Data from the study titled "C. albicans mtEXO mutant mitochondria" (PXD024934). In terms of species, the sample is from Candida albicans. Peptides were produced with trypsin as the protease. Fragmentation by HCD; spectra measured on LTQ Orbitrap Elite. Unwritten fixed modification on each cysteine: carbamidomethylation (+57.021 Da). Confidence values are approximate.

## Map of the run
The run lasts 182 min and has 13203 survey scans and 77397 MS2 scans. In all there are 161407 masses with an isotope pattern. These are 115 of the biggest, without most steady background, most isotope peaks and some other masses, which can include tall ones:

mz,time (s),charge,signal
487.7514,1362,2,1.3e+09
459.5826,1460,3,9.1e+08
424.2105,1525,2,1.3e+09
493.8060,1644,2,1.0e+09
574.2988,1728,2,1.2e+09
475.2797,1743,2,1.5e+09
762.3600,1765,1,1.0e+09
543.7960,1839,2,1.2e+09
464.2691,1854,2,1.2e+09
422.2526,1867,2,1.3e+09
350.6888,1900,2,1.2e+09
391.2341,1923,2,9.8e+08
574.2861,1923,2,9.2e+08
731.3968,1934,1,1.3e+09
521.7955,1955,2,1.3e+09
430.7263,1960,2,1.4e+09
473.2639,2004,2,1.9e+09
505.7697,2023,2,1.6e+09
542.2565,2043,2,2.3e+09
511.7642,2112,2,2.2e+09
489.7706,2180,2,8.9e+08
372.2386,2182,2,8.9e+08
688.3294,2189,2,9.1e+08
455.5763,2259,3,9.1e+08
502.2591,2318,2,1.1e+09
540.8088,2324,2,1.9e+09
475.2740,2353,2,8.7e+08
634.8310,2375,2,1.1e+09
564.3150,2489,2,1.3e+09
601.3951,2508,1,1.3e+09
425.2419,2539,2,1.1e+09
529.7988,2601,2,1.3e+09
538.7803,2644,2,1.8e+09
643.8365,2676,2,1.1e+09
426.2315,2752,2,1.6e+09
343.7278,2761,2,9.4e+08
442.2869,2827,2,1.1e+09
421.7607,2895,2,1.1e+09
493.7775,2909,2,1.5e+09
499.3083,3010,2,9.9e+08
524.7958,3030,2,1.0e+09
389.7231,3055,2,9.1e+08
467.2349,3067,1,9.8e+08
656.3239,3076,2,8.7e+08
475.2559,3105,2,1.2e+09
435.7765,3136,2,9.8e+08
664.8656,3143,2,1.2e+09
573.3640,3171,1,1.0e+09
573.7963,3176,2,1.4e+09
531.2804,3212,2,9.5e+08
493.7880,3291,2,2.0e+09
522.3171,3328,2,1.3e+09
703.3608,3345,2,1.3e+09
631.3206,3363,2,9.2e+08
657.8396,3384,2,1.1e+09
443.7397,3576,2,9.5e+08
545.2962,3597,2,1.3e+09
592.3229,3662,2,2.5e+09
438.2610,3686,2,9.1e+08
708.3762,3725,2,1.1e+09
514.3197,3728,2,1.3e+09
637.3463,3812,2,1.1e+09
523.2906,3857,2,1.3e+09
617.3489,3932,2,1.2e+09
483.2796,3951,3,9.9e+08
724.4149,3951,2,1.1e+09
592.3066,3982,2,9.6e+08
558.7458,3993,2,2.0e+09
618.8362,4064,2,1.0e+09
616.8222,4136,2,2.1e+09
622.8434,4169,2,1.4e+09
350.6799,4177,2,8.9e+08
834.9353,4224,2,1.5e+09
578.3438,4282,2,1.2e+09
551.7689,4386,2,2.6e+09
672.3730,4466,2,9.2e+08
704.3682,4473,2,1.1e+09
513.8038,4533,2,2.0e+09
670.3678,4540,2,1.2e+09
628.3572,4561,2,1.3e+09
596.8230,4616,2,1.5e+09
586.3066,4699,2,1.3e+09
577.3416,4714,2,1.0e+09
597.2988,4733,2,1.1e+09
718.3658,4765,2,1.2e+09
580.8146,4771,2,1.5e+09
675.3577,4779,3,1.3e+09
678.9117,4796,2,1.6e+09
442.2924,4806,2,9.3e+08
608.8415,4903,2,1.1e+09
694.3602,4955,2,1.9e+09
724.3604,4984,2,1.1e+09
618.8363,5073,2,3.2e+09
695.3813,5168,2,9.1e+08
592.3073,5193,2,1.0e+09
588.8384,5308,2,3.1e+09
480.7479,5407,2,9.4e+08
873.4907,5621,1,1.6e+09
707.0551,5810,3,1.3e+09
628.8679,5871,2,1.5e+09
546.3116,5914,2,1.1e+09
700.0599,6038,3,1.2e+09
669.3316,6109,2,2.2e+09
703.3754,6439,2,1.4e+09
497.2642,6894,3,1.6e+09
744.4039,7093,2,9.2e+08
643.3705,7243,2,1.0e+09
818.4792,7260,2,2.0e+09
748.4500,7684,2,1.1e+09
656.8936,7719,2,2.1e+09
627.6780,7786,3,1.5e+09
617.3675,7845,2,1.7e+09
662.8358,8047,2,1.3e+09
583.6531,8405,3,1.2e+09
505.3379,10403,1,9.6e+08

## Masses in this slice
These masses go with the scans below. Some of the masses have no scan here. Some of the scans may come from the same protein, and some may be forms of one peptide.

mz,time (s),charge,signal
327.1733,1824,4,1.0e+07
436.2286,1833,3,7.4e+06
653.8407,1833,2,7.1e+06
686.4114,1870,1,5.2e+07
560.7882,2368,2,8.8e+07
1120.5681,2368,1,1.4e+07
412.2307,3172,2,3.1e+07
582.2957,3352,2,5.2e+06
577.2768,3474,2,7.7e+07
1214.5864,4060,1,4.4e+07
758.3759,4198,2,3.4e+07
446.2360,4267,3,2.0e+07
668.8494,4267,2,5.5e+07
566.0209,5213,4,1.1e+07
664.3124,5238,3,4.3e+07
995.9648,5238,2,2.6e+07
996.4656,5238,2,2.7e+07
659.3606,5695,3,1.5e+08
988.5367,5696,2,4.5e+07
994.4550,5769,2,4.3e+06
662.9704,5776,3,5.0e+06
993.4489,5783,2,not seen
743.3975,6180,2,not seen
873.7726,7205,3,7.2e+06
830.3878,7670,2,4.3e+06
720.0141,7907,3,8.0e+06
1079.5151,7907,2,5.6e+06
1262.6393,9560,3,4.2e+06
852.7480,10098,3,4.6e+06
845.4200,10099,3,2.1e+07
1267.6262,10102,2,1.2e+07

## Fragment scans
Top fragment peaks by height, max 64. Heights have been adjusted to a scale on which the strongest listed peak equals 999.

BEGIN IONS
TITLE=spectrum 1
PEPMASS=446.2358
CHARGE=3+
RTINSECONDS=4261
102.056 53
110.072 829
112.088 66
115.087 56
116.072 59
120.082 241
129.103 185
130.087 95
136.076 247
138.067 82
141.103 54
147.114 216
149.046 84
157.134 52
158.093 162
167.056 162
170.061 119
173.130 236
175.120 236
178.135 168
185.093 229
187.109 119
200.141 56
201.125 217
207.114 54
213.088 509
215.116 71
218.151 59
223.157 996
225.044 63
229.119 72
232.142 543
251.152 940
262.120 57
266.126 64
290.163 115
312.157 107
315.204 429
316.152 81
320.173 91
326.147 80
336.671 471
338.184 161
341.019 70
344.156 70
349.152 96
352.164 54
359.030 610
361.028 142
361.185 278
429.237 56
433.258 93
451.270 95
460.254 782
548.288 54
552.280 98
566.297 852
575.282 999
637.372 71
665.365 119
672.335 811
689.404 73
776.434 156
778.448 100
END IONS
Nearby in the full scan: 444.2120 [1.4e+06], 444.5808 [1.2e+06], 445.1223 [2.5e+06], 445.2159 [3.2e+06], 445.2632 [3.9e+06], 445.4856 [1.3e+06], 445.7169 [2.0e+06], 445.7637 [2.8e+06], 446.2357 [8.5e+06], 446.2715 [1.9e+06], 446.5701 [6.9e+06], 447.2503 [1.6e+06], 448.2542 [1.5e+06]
Fragment assignments: 102.056 (E immonium); 110.072 (H immonium); 112.088 (R-NH3 immonium); 158.093 (y1-NH3); 173.130 (internal IS-CO); 175.120 (y1); 185.093 (internal PD-CO); 201.125 (internal IS); 213.088 (internal PD); 215.116 (y2-NH3); 223.157 (a2); 229.119 (internal ID); 232.142 (y2); 251.152 (b2); 312.157 (internal DVP); 316.152 (internal SID); 320.173 (b3-H2O); 336.671 (y6++); 338.184 (b3); 344.156 (y3-NH3); 361.185 (y3); 429.237 (internal ISID); 433.258 (b4-H2O); 451.270 (b4); 460.254 (y4); 548.288 (b5-H2O); 566.297 (b5); 575.282 (y5); 637.372 (a6); 665.365 (b6); 672.335 (y6)
Candidates:
* HISIDVPDVEGR | confident, 99%
Protein: AAA family ATPase (AFG3, Q5AJC2)

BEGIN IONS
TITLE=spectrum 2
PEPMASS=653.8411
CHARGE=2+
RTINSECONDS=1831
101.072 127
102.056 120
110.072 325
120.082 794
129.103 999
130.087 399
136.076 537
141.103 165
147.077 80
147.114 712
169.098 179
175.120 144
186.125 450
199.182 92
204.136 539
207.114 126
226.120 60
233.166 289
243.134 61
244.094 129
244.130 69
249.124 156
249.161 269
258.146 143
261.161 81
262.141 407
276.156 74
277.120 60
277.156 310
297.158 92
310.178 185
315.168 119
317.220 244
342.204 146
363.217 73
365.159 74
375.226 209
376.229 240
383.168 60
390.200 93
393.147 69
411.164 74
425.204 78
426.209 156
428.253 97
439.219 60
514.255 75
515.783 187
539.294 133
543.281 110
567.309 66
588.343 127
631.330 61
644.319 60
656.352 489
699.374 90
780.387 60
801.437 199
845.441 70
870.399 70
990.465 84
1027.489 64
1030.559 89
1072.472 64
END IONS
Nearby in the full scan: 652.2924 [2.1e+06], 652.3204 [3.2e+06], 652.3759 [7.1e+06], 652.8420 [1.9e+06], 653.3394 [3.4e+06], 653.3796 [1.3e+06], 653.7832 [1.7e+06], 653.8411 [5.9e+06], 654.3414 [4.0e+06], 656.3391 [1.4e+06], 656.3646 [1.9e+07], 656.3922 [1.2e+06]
Fragment assignments: 101.072 (Q immonium); 102.056 (E immonium); 110.072 (H immonium); 120.082 (F immonium); 129.103 (y1-H2O); 130.087 (y1-NH3); 136.076 (Y immonium); 147.114 (y1); 233.166 (a2); 258.146 (y2-H2O); 261.161 (b2); 276.156 (y2); 363.217 (internal PHK); 439.219 (y3); 514.255 (y8-NH3++); 567.309 (y4); 644.319 (precursor-NH3++); 801.437 (y6); 1027.489 (y8-NH3)
Candidates:
* FLQDPHKYEK as its M+2 isotope | confident, 99%
Protein: AAA family ATPase (AFG3, Q5AJC2)

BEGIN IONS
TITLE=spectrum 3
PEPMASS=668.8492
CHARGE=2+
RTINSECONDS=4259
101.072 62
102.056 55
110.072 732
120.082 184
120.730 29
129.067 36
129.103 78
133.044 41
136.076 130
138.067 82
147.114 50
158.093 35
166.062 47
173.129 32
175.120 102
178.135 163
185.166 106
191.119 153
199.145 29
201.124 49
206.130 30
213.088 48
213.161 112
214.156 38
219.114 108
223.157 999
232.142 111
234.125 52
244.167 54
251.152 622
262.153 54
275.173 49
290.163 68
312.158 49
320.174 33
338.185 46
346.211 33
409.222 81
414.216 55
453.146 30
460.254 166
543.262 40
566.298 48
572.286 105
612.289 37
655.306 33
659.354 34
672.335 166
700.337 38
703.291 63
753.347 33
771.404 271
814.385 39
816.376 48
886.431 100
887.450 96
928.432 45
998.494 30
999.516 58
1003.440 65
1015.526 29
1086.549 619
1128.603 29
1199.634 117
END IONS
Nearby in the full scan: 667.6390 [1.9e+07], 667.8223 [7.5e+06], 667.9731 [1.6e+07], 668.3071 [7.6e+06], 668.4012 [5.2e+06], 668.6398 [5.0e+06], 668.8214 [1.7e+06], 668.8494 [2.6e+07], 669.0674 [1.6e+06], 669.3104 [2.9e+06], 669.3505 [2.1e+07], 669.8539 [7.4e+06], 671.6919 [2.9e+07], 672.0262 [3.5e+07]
The same neutral mass as scan 1, in a different charge state and at about the same time. Shared peaks include scan 1's b2, b3, b5, y1, y2, y4 and y6.
Fragment assignments: 102.056 (E immonium); 110.072 (H immonium); 158.093 (y1-NH3); 173.129 (internal IS-CO); 175.120 (y1); 201.124 (internal IS); 213.088 (internal PD); 223.157 (a2); 232.142 (y2); 251.152 (b2); 312.158 (internal DVP); 320.174 (b3-H2O); 338.185 (b3); 460.254 (y4); 566.298 (b5); 655.306 (y6-NH3); 672.335 (y6); 771.404 (y7); 886.431 (y8); 999.516 (y9); 1086.549 (y10); 1199.634 (y11)
Candidates:
* HISIDVPDVEGR | confident, 99%
Protein: AAA family ATPase (AFG3, Q5AJC2)
Probably co-isolated: LHYECLEQNNQYFSR/3 at m/z 667.64, with 262.153 (y2); 409.222 (y3); 414.216 (b3); 543.262 (b4); 572.286 (y4); 703.291 (b5); 814.385 (y6); 816.376 (b6); 928.432 (y7)

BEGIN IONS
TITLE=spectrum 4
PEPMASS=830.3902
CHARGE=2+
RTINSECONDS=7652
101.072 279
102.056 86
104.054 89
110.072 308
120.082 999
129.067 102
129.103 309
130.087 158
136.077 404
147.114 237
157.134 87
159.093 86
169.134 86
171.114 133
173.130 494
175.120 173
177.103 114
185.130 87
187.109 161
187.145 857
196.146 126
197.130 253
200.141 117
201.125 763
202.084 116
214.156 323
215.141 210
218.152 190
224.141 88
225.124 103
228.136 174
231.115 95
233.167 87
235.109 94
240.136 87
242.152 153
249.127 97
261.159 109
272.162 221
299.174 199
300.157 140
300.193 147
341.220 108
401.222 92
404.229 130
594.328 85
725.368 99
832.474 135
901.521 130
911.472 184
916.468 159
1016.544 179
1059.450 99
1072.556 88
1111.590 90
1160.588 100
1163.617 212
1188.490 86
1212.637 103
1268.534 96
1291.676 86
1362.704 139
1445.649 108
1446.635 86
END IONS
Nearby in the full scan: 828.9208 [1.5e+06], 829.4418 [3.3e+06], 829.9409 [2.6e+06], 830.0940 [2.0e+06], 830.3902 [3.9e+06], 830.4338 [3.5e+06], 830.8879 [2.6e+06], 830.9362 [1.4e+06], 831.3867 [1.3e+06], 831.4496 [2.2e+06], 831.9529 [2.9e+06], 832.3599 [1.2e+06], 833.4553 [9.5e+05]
Fragment assignments: 102.056 (E immonium); 104.054 (M immonium); 120.082 (F immonium); 129.103 (y1-H2O); 130.087 (y1-NH3); 147.114 (y1); 187.145 (a2); 197.130 (b2-H2O); 215.141 (b2); 261.159 (y2); 272.162 (b3); 1059.450 (y8); 1188.490 (y9); 1445.649 (y12)
Candidates:
* TIGSLEFFEDEMNK | leaning, 75%
* another sequence or form | doubtful, 25%
Protein: AAA family ATPase (AFG3, Q5AJC2), if the peptide is right

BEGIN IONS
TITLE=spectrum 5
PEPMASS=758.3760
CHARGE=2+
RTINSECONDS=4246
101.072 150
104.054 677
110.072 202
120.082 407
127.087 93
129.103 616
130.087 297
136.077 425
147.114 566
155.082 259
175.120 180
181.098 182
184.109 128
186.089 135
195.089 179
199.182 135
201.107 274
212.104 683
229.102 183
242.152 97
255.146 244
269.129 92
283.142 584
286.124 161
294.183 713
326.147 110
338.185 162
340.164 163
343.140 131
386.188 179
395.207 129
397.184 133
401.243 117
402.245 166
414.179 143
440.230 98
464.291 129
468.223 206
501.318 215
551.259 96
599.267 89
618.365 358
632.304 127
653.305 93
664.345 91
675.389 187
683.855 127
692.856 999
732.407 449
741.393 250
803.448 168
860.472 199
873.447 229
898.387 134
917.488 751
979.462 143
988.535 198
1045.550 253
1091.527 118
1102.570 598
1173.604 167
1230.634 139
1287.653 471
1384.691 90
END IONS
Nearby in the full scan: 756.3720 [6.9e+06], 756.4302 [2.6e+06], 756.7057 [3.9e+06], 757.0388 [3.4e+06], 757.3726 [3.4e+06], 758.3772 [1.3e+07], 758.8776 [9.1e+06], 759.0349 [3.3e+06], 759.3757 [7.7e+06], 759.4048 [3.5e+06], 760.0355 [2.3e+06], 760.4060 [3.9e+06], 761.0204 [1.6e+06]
Fragment assignments: 104.054 (M immonium); 120.082 (F immonium); 127.087 (internal PG-CO); 129.103 (y1-H2O); 130.087 (y1-NH3); 147.114 (y1); 155.082 (internal PG); 186.089 (internal GGA); 201.107 (a2); 212.104 (internal PGG); 229.102 (b2); 283.142 (internal PGGA); 286.124 (b3); 294.183 (y2); 340.164 (internal PGGAG); 386.188 (a5); 397.184 (internal PGGAGG); 414.179 (b5); 464.291 (y4); 599.267 (b8); 618.365 (y6); 675.389 (y7); 692.856 (y18++); 732.407 (y8); 803.448 (y9); 860.472 (y10); 898.387 (b13); 917.488 (y11); 988.535 (y12); 1045.550 (y13); 1102.570 (y14); 1173.604 (y15); 1230.634 (y16); 1287.653 (y17); 1384.691 (y18)
Candidates:
* MPGGAGGAGGAGGPGGIFK | confident, 99%
Protein: AAA family ATPase (AFG3, Q5AJC2)

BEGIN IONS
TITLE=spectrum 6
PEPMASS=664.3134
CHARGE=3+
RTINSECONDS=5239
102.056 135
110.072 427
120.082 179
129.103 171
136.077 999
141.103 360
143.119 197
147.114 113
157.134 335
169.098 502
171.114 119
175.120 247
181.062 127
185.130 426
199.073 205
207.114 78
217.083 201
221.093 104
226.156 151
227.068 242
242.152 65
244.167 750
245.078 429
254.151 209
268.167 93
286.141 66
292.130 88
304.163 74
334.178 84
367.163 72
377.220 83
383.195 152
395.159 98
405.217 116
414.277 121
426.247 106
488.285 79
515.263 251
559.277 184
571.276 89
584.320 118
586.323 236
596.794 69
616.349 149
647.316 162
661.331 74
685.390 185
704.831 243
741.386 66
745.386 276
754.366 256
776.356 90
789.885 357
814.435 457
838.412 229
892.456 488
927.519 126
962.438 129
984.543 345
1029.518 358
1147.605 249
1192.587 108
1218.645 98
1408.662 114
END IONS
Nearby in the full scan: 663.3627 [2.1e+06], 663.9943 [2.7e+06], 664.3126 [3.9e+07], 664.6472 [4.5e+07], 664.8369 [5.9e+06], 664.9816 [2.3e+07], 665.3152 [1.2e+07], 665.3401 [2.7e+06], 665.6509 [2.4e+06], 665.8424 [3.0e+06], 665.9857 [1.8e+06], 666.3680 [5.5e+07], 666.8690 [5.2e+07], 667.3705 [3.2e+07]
Fragment assignments: 102.056 (a1); 110.072 (H immonium); 120.082 (F immonium); 136.077 (Y immonium); 141.103 (internal AP-CO); 143.119 (internal AV-CO); 157.134 (internal AI-CO); 169.098 (internal AP); 171.114 (internal AV); 175.120 (y1); 185.130 (internal AI); 217.083 (a2); 227.068 (b2-H2O); 245.078 (b2); 268.167 (internal PAV); 286.141 (internal AVD); 304.163 (y2); 383.195 (internal PAVD); 395.159 (b4-H2O); 488.285 (y4); 515.263 (y8++); 559.277 (y14+++); 596.794 (y9++); 616.349 (y5); 647.316 (y10++); 704.831 (y11++); 745.386 (y6); 754.366 (y12++); 789.885 (y13++); 838.412 (y14++); 892.456 (y7); 1029.518 (y8); 1192.587 (y9); 1408.662 (y11)
Candidates:
* EDAPAVDTYHFEQAIER | confident, 99%
Protein: AAA family ATPase (AFG3, Q5AJC2)

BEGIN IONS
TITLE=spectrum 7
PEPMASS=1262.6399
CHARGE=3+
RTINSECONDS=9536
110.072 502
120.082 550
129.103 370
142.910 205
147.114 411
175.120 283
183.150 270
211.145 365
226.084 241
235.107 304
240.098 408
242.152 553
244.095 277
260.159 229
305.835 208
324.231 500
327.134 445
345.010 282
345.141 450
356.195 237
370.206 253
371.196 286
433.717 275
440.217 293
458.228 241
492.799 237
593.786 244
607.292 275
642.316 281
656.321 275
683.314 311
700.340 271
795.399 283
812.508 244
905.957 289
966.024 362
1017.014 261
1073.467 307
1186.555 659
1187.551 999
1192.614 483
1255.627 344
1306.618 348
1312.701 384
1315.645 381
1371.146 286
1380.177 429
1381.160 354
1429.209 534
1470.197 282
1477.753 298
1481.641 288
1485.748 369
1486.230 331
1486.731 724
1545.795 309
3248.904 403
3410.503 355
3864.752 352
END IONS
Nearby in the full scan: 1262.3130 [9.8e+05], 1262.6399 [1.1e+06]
Fragment assignments: 110.072 (H immonium); 120.082 (F immonium); 129.103 (y1-H2O); 147.114 (y1); 226.084 (b2-H2O); 242.152 (internal LAG); 244.095 (b2); 327.134 (b3-H2O); 345.141 (b3); 356.195 (internal LNQ); 440.217 (b4-H2O); 458.228 (b4); 683.314 (b6-NH3); 700.340 (b6); 795.399 (b7-H2O); 1186.555 (b21++); 1192.614 (y22++); 1306.618 (y24-H2O++); 1315.645 (y24++); 1371.146 (y25-H2O++); 1380.177 (y25++); 1477.753 (y27-NH3++); 1486.230 (y27++); 1486.731 (y27++ isotope)
Candidates:
* ENTLNQLLVEMDGFDTTDHVVVLAGTN[Deamidated]RPDILDK as its M+2 isotope | fairly confident, 90%
Protein: AAA family ATPase (AFG3, Q5AJC2)

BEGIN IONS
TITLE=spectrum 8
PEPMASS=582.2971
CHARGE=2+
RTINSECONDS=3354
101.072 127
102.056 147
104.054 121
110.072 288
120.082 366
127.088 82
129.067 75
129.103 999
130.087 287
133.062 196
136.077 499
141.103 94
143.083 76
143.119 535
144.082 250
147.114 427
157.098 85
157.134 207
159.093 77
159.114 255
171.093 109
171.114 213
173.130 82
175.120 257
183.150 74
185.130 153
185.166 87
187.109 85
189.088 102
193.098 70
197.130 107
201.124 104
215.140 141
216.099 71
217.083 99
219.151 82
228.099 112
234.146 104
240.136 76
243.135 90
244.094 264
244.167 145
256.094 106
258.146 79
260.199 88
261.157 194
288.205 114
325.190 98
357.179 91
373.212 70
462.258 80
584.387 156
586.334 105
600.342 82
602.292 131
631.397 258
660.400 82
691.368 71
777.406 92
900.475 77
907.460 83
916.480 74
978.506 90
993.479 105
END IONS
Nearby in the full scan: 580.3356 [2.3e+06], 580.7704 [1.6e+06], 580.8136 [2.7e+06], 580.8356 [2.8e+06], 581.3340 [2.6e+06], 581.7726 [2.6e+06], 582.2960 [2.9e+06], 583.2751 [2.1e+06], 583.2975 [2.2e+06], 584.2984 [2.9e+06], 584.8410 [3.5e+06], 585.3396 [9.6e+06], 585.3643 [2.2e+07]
Fragment assignments: 102.056 (E immonium); 129.103 (y1-H2O); 130.087 (y1-NH3); 143.119 (a2); 147.114 (y1); 171.114 (b2); 234.146 (y2); 240.136 (b3-H2O); 258.146 (b3); 462.258 (y4); 777.406 (y7); 993.479 (y9)
Candidates:
* GLSEDTVDLSK | confident, 99%
Protein: Rad60/SUMO-like domain-containing protein (CAALFM_C110910CA, Q59WH5)

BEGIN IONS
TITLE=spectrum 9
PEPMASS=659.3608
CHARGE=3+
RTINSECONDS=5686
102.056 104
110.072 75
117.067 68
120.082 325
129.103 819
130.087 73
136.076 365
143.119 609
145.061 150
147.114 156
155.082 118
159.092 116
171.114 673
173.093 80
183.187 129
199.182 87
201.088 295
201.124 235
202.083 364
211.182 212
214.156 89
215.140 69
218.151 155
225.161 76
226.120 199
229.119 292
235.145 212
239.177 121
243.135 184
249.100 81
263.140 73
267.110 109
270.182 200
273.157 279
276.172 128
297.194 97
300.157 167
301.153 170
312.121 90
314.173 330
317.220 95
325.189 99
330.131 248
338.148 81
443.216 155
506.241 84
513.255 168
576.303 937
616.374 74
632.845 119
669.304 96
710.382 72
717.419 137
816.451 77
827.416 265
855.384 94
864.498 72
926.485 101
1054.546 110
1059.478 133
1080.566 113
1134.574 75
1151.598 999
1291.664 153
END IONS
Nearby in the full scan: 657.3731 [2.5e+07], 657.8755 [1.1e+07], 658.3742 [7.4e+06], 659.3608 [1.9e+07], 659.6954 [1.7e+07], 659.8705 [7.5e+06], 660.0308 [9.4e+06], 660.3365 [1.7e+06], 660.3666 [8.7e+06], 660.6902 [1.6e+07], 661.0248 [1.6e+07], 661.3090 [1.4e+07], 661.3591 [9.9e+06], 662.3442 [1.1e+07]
Fragment assignments: 102.056 (E immonium); 110.072 (H immonium); 143.119 (a2); 171.114 (b2); 226.120 (internal PGA); 270.182 (b3); 300.157 (internal VEA); 301.153 (internal VSN); 312.121 (internal EAE-H2O); 314.173 (internal AEL); 325.189 (internal PGAV); 330.131 (internal EAE); 443.216 (internal EAEL); 513.255 (y4); 576.303 (y11++); 632.845 (y12++); 827.416 (y7); 926.485 (y8); 1054.546 (y10); 1134.574 (y11-NH3); 1151.598 (y11)
Candidates:
* AVVEAELIPGAVSNISHNR | fairly confident, 90%
Protein: AAA family ATPase (AFG3, Q5AJC2)

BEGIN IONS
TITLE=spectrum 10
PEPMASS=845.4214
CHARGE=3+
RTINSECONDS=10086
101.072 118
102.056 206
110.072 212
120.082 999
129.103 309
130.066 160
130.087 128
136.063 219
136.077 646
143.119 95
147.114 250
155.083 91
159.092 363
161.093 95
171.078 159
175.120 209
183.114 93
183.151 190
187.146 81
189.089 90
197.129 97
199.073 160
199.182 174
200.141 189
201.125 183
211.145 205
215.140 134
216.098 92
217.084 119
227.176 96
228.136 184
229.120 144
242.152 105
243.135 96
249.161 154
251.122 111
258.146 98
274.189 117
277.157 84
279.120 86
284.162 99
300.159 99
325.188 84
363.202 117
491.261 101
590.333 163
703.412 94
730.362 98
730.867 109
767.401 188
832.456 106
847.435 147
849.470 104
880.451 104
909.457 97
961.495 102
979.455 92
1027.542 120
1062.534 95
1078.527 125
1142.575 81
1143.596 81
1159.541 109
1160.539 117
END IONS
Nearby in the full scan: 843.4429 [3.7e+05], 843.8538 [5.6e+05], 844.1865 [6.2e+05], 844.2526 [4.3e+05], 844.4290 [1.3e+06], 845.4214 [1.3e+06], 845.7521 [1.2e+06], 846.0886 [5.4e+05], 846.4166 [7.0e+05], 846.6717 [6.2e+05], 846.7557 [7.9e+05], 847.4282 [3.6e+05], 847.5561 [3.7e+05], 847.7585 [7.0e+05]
Fragment assignments: 101.072 (Q immonium); 102.056 (E immonium); 120.082 (F immonium); 129.103 (y1-H2O); 130.066 (y2-NH3++); 130.087 (y1-NH3); 136.077 (Y immonium); 147.114 (y1); 161.093 (a2); 171.078 (b2-H2O); 189.089 (b2); 258.146 (y2-H2O); 767.401 (y6); 880.451 (y14++); 1027.542 (y8); 1142.575 (y9)
Candidates:
* TSESEIQQLTFQDFITNYIEK | fairly confident, 90%
Protein: AAA family ATPase (AFG3, Q5AJC2)

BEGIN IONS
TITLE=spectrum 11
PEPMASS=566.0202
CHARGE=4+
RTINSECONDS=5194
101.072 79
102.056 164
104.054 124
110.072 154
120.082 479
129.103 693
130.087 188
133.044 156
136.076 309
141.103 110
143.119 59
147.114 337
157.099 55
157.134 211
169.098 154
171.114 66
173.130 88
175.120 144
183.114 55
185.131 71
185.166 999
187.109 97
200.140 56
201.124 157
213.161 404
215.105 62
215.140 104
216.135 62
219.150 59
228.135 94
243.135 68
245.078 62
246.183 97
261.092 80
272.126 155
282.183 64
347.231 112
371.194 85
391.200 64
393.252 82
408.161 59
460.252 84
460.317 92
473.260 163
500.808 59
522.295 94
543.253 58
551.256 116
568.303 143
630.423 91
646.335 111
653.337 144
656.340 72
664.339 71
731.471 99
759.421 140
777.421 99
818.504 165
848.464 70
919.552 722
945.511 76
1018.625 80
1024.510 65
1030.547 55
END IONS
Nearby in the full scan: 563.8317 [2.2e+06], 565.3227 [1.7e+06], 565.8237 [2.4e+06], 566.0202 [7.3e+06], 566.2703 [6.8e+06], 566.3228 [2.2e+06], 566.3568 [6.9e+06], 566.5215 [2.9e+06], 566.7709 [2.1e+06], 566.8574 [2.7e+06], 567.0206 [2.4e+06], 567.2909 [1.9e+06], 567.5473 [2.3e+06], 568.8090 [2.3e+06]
Fragment assignments: 102.056 (E immonium); 104.054 (M immonium); 120.082 (F immonium); 129.103 (y1-H2O); 130.087 (y1-NH3); 133.044 (C(cam) immonium); 147.114 (y1); 246.183 (y2); 391.200 (b3); 393.252 (y3); 522.295 (y4); 653.337 (y5); 1024.510 (y8)
Candidates:
* FKDVAGCDESKEEIMEFVK | fairly confident, 90%
Protein: AAA family ATPase (AFG3, Q5AJC2)
Probably co-isolated: IVTSTGILSLK/2 at m/z 566.36, with 213.161 (b2); 347.231 (y3); 460.317 (y4); 630.423 (y6); 731.471 (y7); 818.504 (y8); 919.552 (y9); 1018.625 (y10)

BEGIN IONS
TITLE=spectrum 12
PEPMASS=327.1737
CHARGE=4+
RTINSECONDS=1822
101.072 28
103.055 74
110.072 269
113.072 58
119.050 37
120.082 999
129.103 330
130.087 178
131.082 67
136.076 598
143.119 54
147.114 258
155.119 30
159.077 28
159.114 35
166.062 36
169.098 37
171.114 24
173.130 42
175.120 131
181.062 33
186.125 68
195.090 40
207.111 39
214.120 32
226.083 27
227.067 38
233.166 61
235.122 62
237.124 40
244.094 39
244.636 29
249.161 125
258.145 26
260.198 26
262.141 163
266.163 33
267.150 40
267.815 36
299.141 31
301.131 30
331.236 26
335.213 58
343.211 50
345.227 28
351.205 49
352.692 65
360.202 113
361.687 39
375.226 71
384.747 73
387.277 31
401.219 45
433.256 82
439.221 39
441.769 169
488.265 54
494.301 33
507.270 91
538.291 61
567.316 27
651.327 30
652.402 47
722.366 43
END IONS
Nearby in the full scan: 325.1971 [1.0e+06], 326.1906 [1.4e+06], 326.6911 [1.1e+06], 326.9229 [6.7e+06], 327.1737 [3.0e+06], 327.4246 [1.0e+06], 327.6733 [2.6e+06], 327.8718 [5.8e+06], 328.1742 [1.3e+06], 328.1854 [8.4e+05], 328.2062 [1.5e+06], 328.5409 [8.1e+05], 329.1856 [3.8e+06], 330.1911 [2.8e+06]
Fragment assignments: 101.072 (Q immonium); 110.072 (H immonium); 120.082 (F immonium); 129.103 (y1-H2O); 130.087 (y1-NH3); 136.076 (Y immonium); 147.114 (y1); 233.166 (a2); 235.122 (internal PH); 244.094 (internal QD); 258.145 (y2-H2O); 266.163 (internal HK); 267.815 (y6+++); 352.692 (y5++); 401.219 (y6++); 439.221 (y3); 567.316 (y4)
Candidates:
* FLQDPHKYEK as its M+1 isotope | fairly confident, 85%
* another sequence or form | doubtful, 15%
Protein: AAA family ATPase (AFG3, Q5AJC2)

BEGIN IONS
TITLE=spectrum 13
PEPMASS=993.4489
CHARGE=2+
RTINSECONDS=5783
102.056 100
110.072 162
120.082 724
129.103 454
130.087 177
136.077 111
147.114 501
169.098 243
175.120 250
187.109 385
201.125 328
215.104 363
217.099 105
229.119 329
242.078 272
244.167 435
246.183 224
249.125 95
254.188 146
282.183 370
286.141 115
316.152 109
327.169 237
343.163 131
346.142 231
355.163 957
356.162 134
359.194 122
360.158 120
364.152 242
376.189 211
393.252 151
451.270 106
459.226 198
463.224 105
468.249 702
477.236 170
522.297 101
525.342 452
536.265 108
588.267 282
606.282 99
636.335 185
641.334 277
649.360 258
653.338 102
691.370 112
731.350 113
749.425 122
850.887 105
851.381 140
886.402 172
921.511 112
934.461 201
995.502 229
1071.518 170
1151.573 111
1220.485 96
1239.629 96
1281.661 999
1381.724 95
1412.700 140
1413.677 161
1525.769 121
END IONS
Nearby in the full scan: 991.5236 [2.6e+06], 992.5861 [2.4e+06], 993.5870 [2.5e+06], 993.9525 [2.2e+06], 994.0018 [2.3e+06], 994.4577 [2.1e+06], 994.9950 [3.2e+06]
Relative to scan 11, this peptide measures about 275.17 Da lighter. The peaks in common include scan 11's y1, y2, y3, y4 and y5.
Fragment assignments: 102.056 (E immonium); 120.082 (F immonium); 129.103 (y1-H2O); 130.087 (y1-NH3); 147.114 (y1); 187.109 (a2); 215.104 (b2); 246.183 (y2); 286.141 (b3); 343.163 (b4); 376.189 (internal EFV); 393.252 (y3); 522.297 (y4); 653.338 (y5); 850.887 (y14++); 851.381 (y14++ isotope); 886.402 (y15++); 1220.485 (b11); 1239.629 (y10)
Candidates:
* DVAGCDESKEEIMEFVK | confident, 99%
Protein: AAA family ATPase (AFG3, Q5AJC2)

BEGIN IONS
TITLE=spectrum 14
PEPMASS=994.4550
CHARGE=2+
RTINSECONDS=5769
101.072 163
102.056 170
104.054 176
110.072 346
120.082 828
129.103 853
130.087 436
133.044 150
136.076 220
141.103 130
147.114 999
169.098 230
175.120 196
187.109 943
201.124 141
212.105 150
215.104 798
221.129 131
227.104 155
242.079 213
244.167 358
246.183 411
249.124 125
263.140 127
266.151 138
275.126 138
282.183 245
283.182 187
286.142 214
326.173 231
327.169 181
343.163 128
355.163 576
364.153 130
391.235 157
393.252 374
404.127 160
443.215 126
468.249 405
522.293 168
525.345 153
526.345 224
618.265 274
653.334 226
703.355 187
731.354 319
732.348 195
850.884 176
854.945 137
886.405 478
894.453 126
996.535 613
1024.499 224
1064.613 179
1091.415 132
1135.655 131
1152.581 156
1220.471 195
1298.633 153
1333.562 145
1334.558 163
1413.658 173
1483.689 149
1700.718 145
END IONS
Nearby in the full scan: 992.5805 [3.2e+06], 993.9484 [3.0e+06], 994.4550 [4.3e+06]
Fragment assignments: 102.056 (E immonium); 104.054 (M immonium); 120.082 (F immonium); 129.103 (y1-H2O); 130.087 (y1-NH3); 133.044 (C(cam) immonium); 147.114 (y1); 187.109 (a2); 215.104 (b2); 246.183 (y2); 286.142 (b3); 343.163 (b4); 393.252 (y3); 404.127 (internal AGCD); 522.293 (y4); 653.334 (y5); 850.884 (y14++); 886.405 (y15++); 1024.499 (y8); 1091.415 (b10); 1152.581 (y9); 1220.471 (b11); 1333.562 (b12); 1334.558 (b12 isotope); 1483.689 (y12); 1700.718 (y14)
Candidates:
* DVAGCDESKEEIMEFVK as its M+2 isotope | confident, 99%
Protein: AAA family ATPase (AFG3, Q5AJC2)

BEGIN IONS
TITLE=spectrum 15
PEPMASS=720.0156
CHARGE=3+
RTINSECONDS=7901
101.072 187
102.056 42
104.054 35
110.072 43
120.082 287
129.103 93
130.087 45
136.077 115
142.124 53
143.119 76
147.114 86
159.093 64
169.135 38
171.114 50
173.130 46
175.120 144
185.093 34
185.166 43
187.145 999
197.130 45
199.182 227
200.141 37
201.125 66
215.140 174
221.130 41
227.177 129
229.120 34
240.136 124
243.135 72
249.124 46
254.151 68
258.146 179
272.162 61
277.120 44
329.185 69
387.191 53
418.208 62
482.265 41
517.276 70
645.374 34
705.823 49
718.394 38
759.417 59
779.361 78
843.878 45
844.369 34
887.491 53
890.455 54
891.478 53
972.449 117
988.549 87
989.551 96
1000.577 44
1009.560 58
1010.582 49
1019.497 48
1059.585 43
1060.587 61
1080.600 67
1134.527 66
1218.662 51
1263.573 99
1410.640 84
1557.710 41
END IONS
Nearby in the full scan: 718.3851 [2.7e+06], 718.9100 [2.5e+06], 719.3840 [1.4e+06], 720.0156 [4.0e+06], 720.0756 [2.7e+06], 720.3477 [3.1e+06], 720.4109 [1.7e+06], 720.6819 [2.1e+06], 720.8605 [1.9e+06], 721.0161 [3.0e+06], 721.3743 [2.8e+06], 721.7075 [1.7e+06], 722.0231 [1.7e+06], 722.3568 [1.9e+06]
Fragment assignments: 101.072 (Q immonium); 102.056 (E immonium); 104.054 (M immonium); 120.082 (F immonium); 143.119 (internal IG-CO); 171.114 (internal IG); 173.130 (internal SL-CO); 175.120 (y1); 187.145 (a2); 197.130 (b2-H2O); 201.125 (internal SL); 215.140 (b2); 240.136 (internal IGS-H2O); 243.135 (internal LE); 249.124 (internal EF-CO); 254.151 (b3-H2O); 258.146 (internal IGS); 272.162 (b3); 277.120 (internal EF); 387.191 (internal GSLE); 418.208 (y3); 517.276 (y4); 645.374 (y5); 705.823 (y11++); 759.417 (y6); 779.361 (y12++); 843.878 (y13++); 890.455 (y7); 972.449 (y16++); 1019.497 (y8); 1134.527 (y9); 1263.573 (y10); 1410.640 (y11); 1557.710 (y12)
Candidates:
* TIGSLEFFEDEMNKVQDR | confident, 99%
Protein: AAA family ATPase (AFG3, Q5AJC2)

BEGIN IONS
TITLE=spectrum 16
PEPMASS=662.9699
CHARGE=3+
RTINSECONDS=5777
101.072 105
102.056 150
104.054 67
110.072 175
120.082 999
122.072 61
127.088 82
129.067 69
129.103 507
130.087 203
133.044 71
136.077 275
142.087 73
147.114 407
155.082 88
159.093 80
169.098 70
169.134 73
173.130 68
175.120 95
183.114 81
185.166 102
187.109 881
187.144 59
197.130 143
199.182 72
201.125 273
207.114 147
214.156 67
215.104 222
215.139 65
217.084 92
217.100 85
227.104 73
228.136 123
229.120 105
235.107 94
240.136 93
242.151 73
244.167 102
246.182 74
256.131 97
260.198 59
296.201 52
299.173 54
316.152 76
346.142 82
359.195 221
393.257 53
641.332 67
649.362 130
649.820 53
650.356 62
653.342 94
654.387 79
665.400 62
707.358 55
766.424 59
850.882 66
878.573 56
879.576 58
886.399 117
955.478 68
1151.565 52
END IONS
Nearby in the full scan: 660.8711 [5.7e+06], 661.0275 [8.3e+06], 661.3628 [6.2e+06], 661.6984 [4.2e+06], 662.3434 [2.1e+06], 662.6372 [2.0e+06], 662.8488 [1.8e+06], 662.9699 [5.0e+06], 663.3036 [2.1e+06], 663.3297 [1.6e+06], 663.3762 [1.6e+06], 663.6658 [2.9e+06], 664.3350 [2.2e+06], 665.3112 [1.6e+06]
Fragment assignments: 102.056 (E immonium); 104.054 (M immonium); 120.082 (F immonium); 129.103 (y1-H2O); 130.087 (y1-NH3); 133.044 (C(cam) immonium); 147.114 (y1); 187.109 (a2); 197.130 (y3++); 215.104 (b2); 228.136 (internal VAG); 246.182 (y2); 393.257 (y3); 653.342 (y5); 766.424 (y6); 850.882 (y14++); 886.399 (y15++)
Candidates:
* DVAGCDESKEEIMEFVK as its M+1 isotope | fairly confident, 90%
Protein: AAA family ATPase (AFG3, Q5AJC2)

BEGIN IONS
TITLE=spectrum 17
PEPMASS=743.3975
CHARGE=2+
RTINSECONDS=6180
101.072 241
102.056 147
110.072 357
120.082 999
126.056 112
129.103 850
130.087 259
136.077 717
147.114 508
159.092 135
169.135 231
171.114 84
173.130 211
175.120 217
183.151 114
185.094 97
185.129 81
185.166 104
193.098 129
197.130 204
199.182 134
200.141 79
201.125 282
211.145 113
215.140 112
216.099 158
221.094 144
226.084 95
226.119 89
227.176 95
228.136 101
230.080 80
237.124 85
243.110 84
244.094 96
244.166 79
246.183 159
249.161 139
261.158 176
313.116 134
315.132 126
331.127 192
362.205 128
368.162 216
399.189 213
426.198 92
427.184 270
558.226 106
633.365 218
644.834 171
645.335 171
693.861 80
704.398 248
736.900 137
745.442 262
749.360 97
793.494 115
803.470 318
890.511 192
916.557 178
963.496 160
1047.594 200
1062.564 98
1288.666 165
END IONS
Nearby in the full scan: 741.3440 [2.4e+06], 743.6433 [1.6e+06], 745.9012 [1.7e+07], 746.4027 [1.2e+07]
Fragment assignments: 102.056 (E immonium); 120.082 (F immonium); 129.103 (y1-H2O); 130.087 (y1-NH3); 147.114 (y1); 169.135 (a2); 197.130 (b2); 633.365 (y5); 644.834 (y11++); 645.335 (y11++ isotope); 1062.564 (b10); 1288.666 (y11)
Candidates:
* VPPPAEFNPLFEK as its M+1 isotope | tentative, 45%
* another sequence or form | tentative, 55%
Protein: Rad60/SUMO-like domain-containing protein (CAALFM_C110910CA, Q59WH5), if the peptide is right

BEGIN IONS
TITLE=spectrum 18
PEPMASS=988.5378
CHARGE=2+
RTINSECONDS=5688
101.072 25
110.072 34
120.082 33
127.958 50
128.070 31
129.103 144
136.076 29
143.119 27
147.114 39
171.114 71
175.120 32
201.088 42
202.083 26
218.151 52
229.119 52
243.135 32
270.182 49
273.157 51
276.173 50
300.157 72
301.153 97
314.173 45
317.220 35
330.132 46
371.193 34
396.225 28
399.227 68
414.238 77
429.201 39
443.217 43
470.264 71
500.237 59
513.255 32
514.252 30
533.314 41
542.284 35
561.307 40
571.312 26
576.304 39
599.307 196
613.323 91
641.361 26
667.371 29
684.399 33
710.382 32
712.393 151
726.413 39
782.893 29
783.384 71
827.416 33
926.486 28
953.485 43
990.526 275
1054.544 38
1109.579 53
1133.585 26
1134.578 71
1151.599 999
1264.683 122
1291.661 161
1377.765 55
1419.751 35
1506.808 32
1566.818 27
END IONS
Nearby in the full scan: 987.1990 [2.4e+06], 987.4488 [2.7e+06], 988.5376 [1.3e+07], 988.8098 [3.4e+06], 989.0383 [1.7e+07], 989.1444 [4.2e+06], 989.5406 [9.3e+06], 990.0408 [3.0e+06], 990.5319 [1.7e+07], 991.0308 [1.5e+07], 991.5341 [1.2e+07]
Same neutral mass as scan 9, in a different charge state and at about the same time. The peaks in common include that scan's b2, b3, y4, y7, y8, y10, y11 and y11++.
Fragment assignments: 110.072 (H immonium); 143.119 (a2); 171.114 (b2); 175.120 (y1); 201.088 (internal EA); 202.083 (internal SN); 229.119 (internal VE); 243.135 (internal EL); 270.182 (b3); 300.157 (internal VEA); 301.153 (internal VSN); 314.173 (internal AEL); 330.132 (internal EAE); 399.227 (b4); 414.238 (internal VSNI); 429.201 (internal VEAE); 443.217 (internal EAEL); 470.264 (b5); 513.255 (y4); 571.312 (a6); 576.304 (y11++); 599.307 (b6); 684.399 (a7); 712.393 (b7); 827.416 (y7); 926.486 (y8); 1054.544 (y10); 1133.585 (y11-H2O); 1134.578 (y11-NH3); 1151.599 (y11); 1264.683 (y12); 1377.765 (y13); 1506.808 (y14)
Candidates:
* AVVEAELIPGAVSNISHNR | confident, 99%
Protein: AAA family ATPase (AFG3, Q5AJC2)

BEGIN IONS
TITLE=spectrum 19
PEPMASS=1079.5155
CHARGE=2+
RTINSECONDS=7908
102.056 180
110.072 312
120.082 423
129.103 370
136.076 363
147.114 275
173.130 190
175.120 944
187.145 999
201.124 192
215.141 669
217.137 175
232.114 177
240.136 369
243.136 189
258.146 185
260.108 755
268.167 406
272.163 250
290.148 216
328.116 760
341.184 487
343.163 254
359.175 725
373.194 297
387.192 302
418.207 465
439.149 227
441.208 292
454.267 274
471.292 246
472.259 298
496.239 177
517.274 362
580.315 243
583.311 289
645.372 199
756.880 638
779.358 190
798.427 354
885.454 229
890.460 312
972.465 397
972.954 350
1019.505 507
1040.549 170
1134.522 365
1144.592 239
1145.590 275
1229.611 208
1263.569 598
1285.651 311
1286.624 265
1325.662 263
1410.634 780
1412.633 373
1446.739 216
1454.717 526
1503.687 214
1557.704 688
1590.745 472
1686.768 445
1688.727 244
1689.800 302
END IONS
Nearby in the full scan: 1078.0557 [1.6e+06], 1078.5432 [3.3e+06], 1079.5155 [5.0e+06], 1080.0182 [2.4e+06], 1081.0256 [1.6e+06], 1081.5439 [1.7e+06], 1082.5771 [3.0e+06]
The same neutral mass as scan 15, at another charge and at about the same time. Shared peaks include that scan's y7, y8, y9, y10, y11, y12, y12++ and y16++.
Fragment assignments: 102.056 (E immonium); 120.082 (F immonium); 173.130 (internal SL-CO); 175.120 (y1); 187.145 (a2); 201.124 (internal SL); 215.141 (b2); 240.136 (internal IGS-H2O); 243.136 (internal LE); 258.146 (internal IGS); 272.163 (b3); 290.148 (y2); 341.184 (b4-H2O); 343.163 (internal VQD); 387.192 (internal GSLE); 418.207 (y3); 454.267 (b5-H2O); 517.274 (y4); 583.311 (b6-H2O); 645.372 (y5); 779.358 (y12++); 890.460 (y7); 972.465 (y16++); 1019.505 (y8); 1134.522 (y9); 1263.569 (y10); 1410.634 (y11); 1557.704 (y12); 1686.768 (y13)
Candidates:
* TIGSLEFFEDEMNKVQDR | confident, 99%
Protein: AAA family ATPase (AFG3, Q5AJC2)

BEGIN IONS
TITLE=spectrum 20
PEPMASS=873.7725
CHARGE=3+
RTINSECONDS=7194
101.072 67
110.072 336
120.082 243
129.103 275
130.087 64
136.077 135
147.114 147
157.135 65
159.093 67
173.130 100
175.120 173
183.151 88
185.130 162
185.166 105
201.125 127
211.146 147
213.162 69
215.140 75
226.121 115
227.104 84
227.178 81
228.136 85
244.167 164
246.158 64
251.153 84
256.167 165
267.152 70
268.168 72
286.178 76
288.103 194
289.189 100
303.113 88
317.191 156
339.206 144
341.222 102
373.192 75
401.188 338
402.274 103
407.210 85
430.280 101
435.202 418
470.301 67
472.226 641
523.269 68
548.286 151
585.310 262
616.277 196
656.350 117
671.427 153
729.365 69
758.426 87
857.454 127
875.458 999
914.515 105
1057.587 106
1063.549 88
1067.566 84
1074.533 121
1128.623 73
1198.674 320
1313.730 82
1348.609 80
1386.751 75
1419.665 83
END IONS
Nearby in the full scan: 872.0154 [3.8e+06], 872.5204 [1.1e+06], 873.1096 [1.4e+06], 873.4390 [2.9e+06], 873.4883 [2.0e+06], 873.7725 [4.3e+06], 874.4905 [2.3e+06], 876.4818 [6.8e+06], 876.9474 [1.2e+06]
Fragment assignments: 120.082 (F immonium); 157.135 (a2); 175.120 (y1); 185.130 (b2); 246.158 (y2); 256.167 (b3); 317.191 (y3); 430.280 (y4); 470.301 (b5); 671.427 (y7); 914.515 (y9); 1067.566 (b12-H2O); 1074.533 (y10); 1198.674 (b13); 1348.609 (y12); 1419.665 (y13)
Candidates:
* LAALTPGFAGADIANCCNEGALIAAR as its M+2 isotope | fairly confident, 90%
Protein: AAA family ATPase (AFG3, Q5AJC2)

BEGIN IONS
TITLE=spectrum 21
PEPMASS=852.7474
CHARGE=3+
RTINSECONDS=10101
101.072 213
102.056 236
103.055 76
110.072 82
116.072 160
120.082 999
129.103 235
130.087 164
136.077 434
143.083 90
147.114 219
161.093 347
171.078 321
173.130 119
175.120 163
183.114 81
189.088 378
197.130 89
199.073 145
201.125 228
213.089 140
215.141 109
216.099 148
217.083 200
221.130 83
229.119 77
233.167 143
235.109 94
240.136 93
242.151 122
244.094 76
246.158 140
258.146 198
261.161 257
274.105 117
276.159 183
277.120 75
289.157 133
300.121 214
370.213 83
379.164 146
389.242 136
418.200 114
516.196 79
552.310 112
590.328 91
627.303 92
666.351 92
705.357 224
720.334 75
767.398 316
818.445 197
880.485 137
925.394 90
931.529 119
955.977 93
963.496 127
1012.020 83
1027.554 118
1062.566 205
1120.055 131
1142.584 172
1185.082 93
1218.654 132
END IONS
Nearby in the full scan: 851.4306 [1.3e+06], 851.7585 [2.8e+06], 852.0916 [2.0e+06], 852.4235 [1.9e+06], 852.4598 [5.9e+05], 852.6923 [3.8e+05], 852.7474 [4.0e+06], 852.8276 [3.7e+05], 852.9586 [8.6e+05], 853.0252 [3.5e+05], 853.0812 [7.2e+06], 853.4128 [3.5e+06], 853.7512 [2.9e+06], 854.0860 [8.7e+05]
Fragment assignments: nothing assigned
Candidates: unknown

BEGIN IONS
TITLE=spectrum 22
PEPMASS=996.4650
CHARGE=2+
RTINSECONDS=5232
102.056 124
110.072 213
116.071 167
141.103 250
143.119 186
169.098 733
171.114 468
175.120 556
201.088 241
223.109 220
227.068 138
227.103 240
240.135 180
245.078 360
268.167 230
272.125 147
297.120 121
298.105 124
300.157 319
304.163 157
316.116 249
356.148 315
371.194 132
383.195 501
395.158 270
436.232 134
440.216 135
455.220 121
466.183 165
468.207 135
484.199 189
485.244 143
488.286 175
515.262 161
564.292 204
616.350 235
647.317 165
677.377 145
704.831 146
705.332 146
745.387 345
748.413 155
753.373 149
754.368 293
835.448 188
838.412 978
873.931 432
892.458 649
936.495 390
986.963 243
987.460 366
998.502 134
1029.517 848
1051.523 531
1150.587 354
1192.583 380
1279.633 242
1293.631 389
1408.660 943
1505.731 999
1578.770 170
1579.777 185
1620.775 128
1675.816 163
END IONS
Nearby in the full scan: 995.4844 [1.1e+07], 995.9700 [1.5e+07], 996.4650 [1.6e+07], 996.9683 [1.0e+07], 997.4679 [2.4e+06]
Fragment assignments: 102.056 (a1); 110.072 (H immonium); 141.103 (internal AP-CO); 143.119 (internal AV-CO); 169.098 (internal AP); 171.114 (internal AV); 175.120 (y1); 227.068 (b2-H2O); 240.135 (internal APA); 245.078 (b2); 268.167 (internal PAV); 298.105 (b3-H2O); 304.163 (y2); 316.116 (b3); 383.195 (internal PAVD); 395.158 (b4-H2O); 488.286 (y4); 515.262 (y8++); 616.350 (y5); 647.317 (y10++); 704.831 (y11++); 705.332 (y11++ isotope); 745.387 (y6); 754.368 (y12++); 838.412 (y14++); 873.931 (y15++); 892.458 (y7); 986.963 (precursor-H2O++); 987.460 (precursor-NH3++); 1029.517 (y8); 1192.583 (y9); 1293.631 (y10); 1408.660 (y11); 1578.770 (y13); 1579.777 (y13 isotope); 1675.816 (y14)
Candidates:
* EDAPAVDTYHFEQAIER as its M+1 isotope | confident, 99%
Protein: AAA family ATPase (AFG3, Q5AJC2)

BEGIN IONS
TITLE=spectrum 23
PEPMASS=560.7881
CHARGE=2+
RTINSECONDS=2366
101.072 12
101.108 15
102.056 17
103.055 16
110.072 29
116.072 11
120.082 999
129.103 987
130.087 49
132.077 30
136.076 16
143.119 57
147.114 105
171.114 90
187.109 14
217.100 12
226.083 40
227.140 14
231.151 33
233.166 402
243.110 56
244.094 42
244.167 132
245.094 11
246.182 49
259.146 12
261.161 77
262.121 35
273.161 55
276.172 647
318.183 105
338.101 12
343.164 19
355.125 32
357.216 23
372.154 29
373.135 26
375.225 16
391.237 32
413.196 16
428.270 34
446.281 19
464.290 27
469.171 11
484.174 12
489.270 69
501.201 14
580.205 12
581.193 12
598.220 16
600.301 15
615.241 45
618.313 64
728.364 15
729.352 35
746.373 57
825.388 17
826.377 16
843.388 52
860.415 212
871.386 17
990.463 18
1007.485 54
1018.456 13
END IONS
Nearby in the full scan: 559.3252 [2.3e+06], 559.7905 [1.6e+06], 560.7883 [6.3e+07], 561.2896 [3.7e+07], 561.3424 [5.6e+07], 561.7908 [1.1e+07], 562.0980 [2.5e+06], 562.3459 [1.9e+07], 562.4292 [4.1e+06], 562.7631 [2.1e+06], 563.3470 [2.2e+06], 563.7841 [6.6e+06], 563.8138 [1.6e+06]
Fragment assignments: 101.072 (Q immonium); 101.108 (K immonium); 102.056 (E immonium); 120.082 (F immonium); 129.103 (y1-H2O); 130.087 (y1-NH3); 147.114 (y1); 226.083 (internal EN-H2O); 233.166 (a2); 243.110 (internal NQ); 244.094 (internal EN); 246.182 (y2); 261.161 (b2); 262.121 (internal FN); 343.164 (internal NEV); 355.125 (internal ENE-H2O); 357.216 (y3-H2O); 372.154 (internal NQE); 373.135 (internal ENE); 375.225 (y3); 489.270 (y4); 600.301 (y5-H2O); 618.313 (y5); 728.364 (y6-H2O); 729.352 (y6-NH3); 746.373 (y6); 843.388 (y7-NH3); 860.415 (y7); 990.463 (y8-NH3); 1007.485 (y8)
Candidates:
* LFNQENEVK | confident, 99%
Protein: AAA family ATPase (AFG3, Q5AJC2)

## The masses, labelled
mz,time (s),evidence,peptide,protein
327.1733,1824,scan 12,FLQDPHKYEK as its M+1 isotope,AFG3
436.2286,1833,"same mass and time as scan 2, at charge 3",FLQDPHKYEK as its M+2 isotope,AFG3
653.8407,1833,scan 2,FLQDPHKYEK as its M+2 isotope,AFG3
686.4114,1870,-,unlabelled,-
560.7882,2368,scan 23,LFNQENEVK,AFG3
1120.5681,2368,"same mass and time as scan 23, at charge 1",LFNQENEVK,AFG3
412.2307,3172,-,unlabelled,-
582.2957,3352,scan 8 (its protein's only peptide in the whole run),GLSEDTVDLSK,Rad60/SUMO-like domain-containing protein (Q59WH5) (rests on one peptide)
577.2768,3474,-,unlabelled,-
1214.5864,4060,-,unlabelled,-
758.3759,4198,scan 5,MPGGAGGAGGAGGPGGIFK,AFG3
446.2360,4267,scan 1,HISIDVPDVEGR,AFG3
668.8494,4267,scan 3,HISIDVPDVEGR,AFG3
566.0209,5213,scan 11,FKDVAGCDESKEEIMEFVK,AFG3
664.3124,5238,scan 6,EDAPAVDTYHFEQAIER,AFG3
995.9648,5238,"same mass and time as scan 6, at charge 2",EDAPAVDTYHFEQAIER,AFG3
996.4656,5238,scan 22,EDAPAVDTYHFEQAIER as its M+1 isotope,AFG3
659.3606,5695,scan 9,AVVEAELIPGAVSNISHNR,AFG3
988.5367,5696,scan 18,AVVEAELIPGAVSNISHNR,AFG3
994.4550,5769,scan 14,DVAGCDESKEEIMEFVK as its M+2 isotope,AFG3
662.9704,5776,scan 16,DVAGCDESKEEIMEFVK as its M+1 isotope,AFG3
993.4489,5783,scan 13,DVAGCDESKEEIMEFVK,AFG3
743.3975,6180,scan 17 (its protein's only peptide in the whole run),VPPPAEFNPLFEK as its M+1 isotope (only a guess),"Rad60/SUMO-like domain-containing protein (Q59WH5), if the peptide is right (rests on one peptide)"
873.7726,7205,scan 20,LAALTPGFAGADIANCCNEGALIAAR as its M+2 isotope,AFG3
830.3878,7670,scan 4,TIGSLEFFEDEMNK (uncertain),"AFG3, if the peptide is right"
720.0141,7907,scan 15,TIGSLEFFEDEMNKVQDR,AFG3
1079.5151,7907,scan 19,TIGSLEFFEDEMNKVQDR,AFG3
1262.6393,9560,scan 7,ENTLNQLLVEMDGFDTTDHVVVLAGTN[Deamidated]RPDILDK as its M+2 isotope,AFG3
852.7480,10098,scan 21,unlabelled,-
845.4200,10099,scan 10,TSESEIQQLTFQDFITNYIEK,AFG3
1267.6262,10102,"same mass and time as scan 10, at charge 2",TSESEIQQLTFQDFITNYIEK,AFG3

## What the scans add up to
- Scans 1, 2, 3, 5, 6, 7, 9, 10, 11, 12, 13, 14, 15, 16, 18, 19, 20, 22 and 23: 12 peptides of AAA family ATPase (AFG3, Q5AJC2). These scans cover residues 129-149, 161-179, 188-205, 249-267, 275-283, 286-314, 407-440, 451-462 and 508-550 of its 795 residues. Scan 4 may belong here too.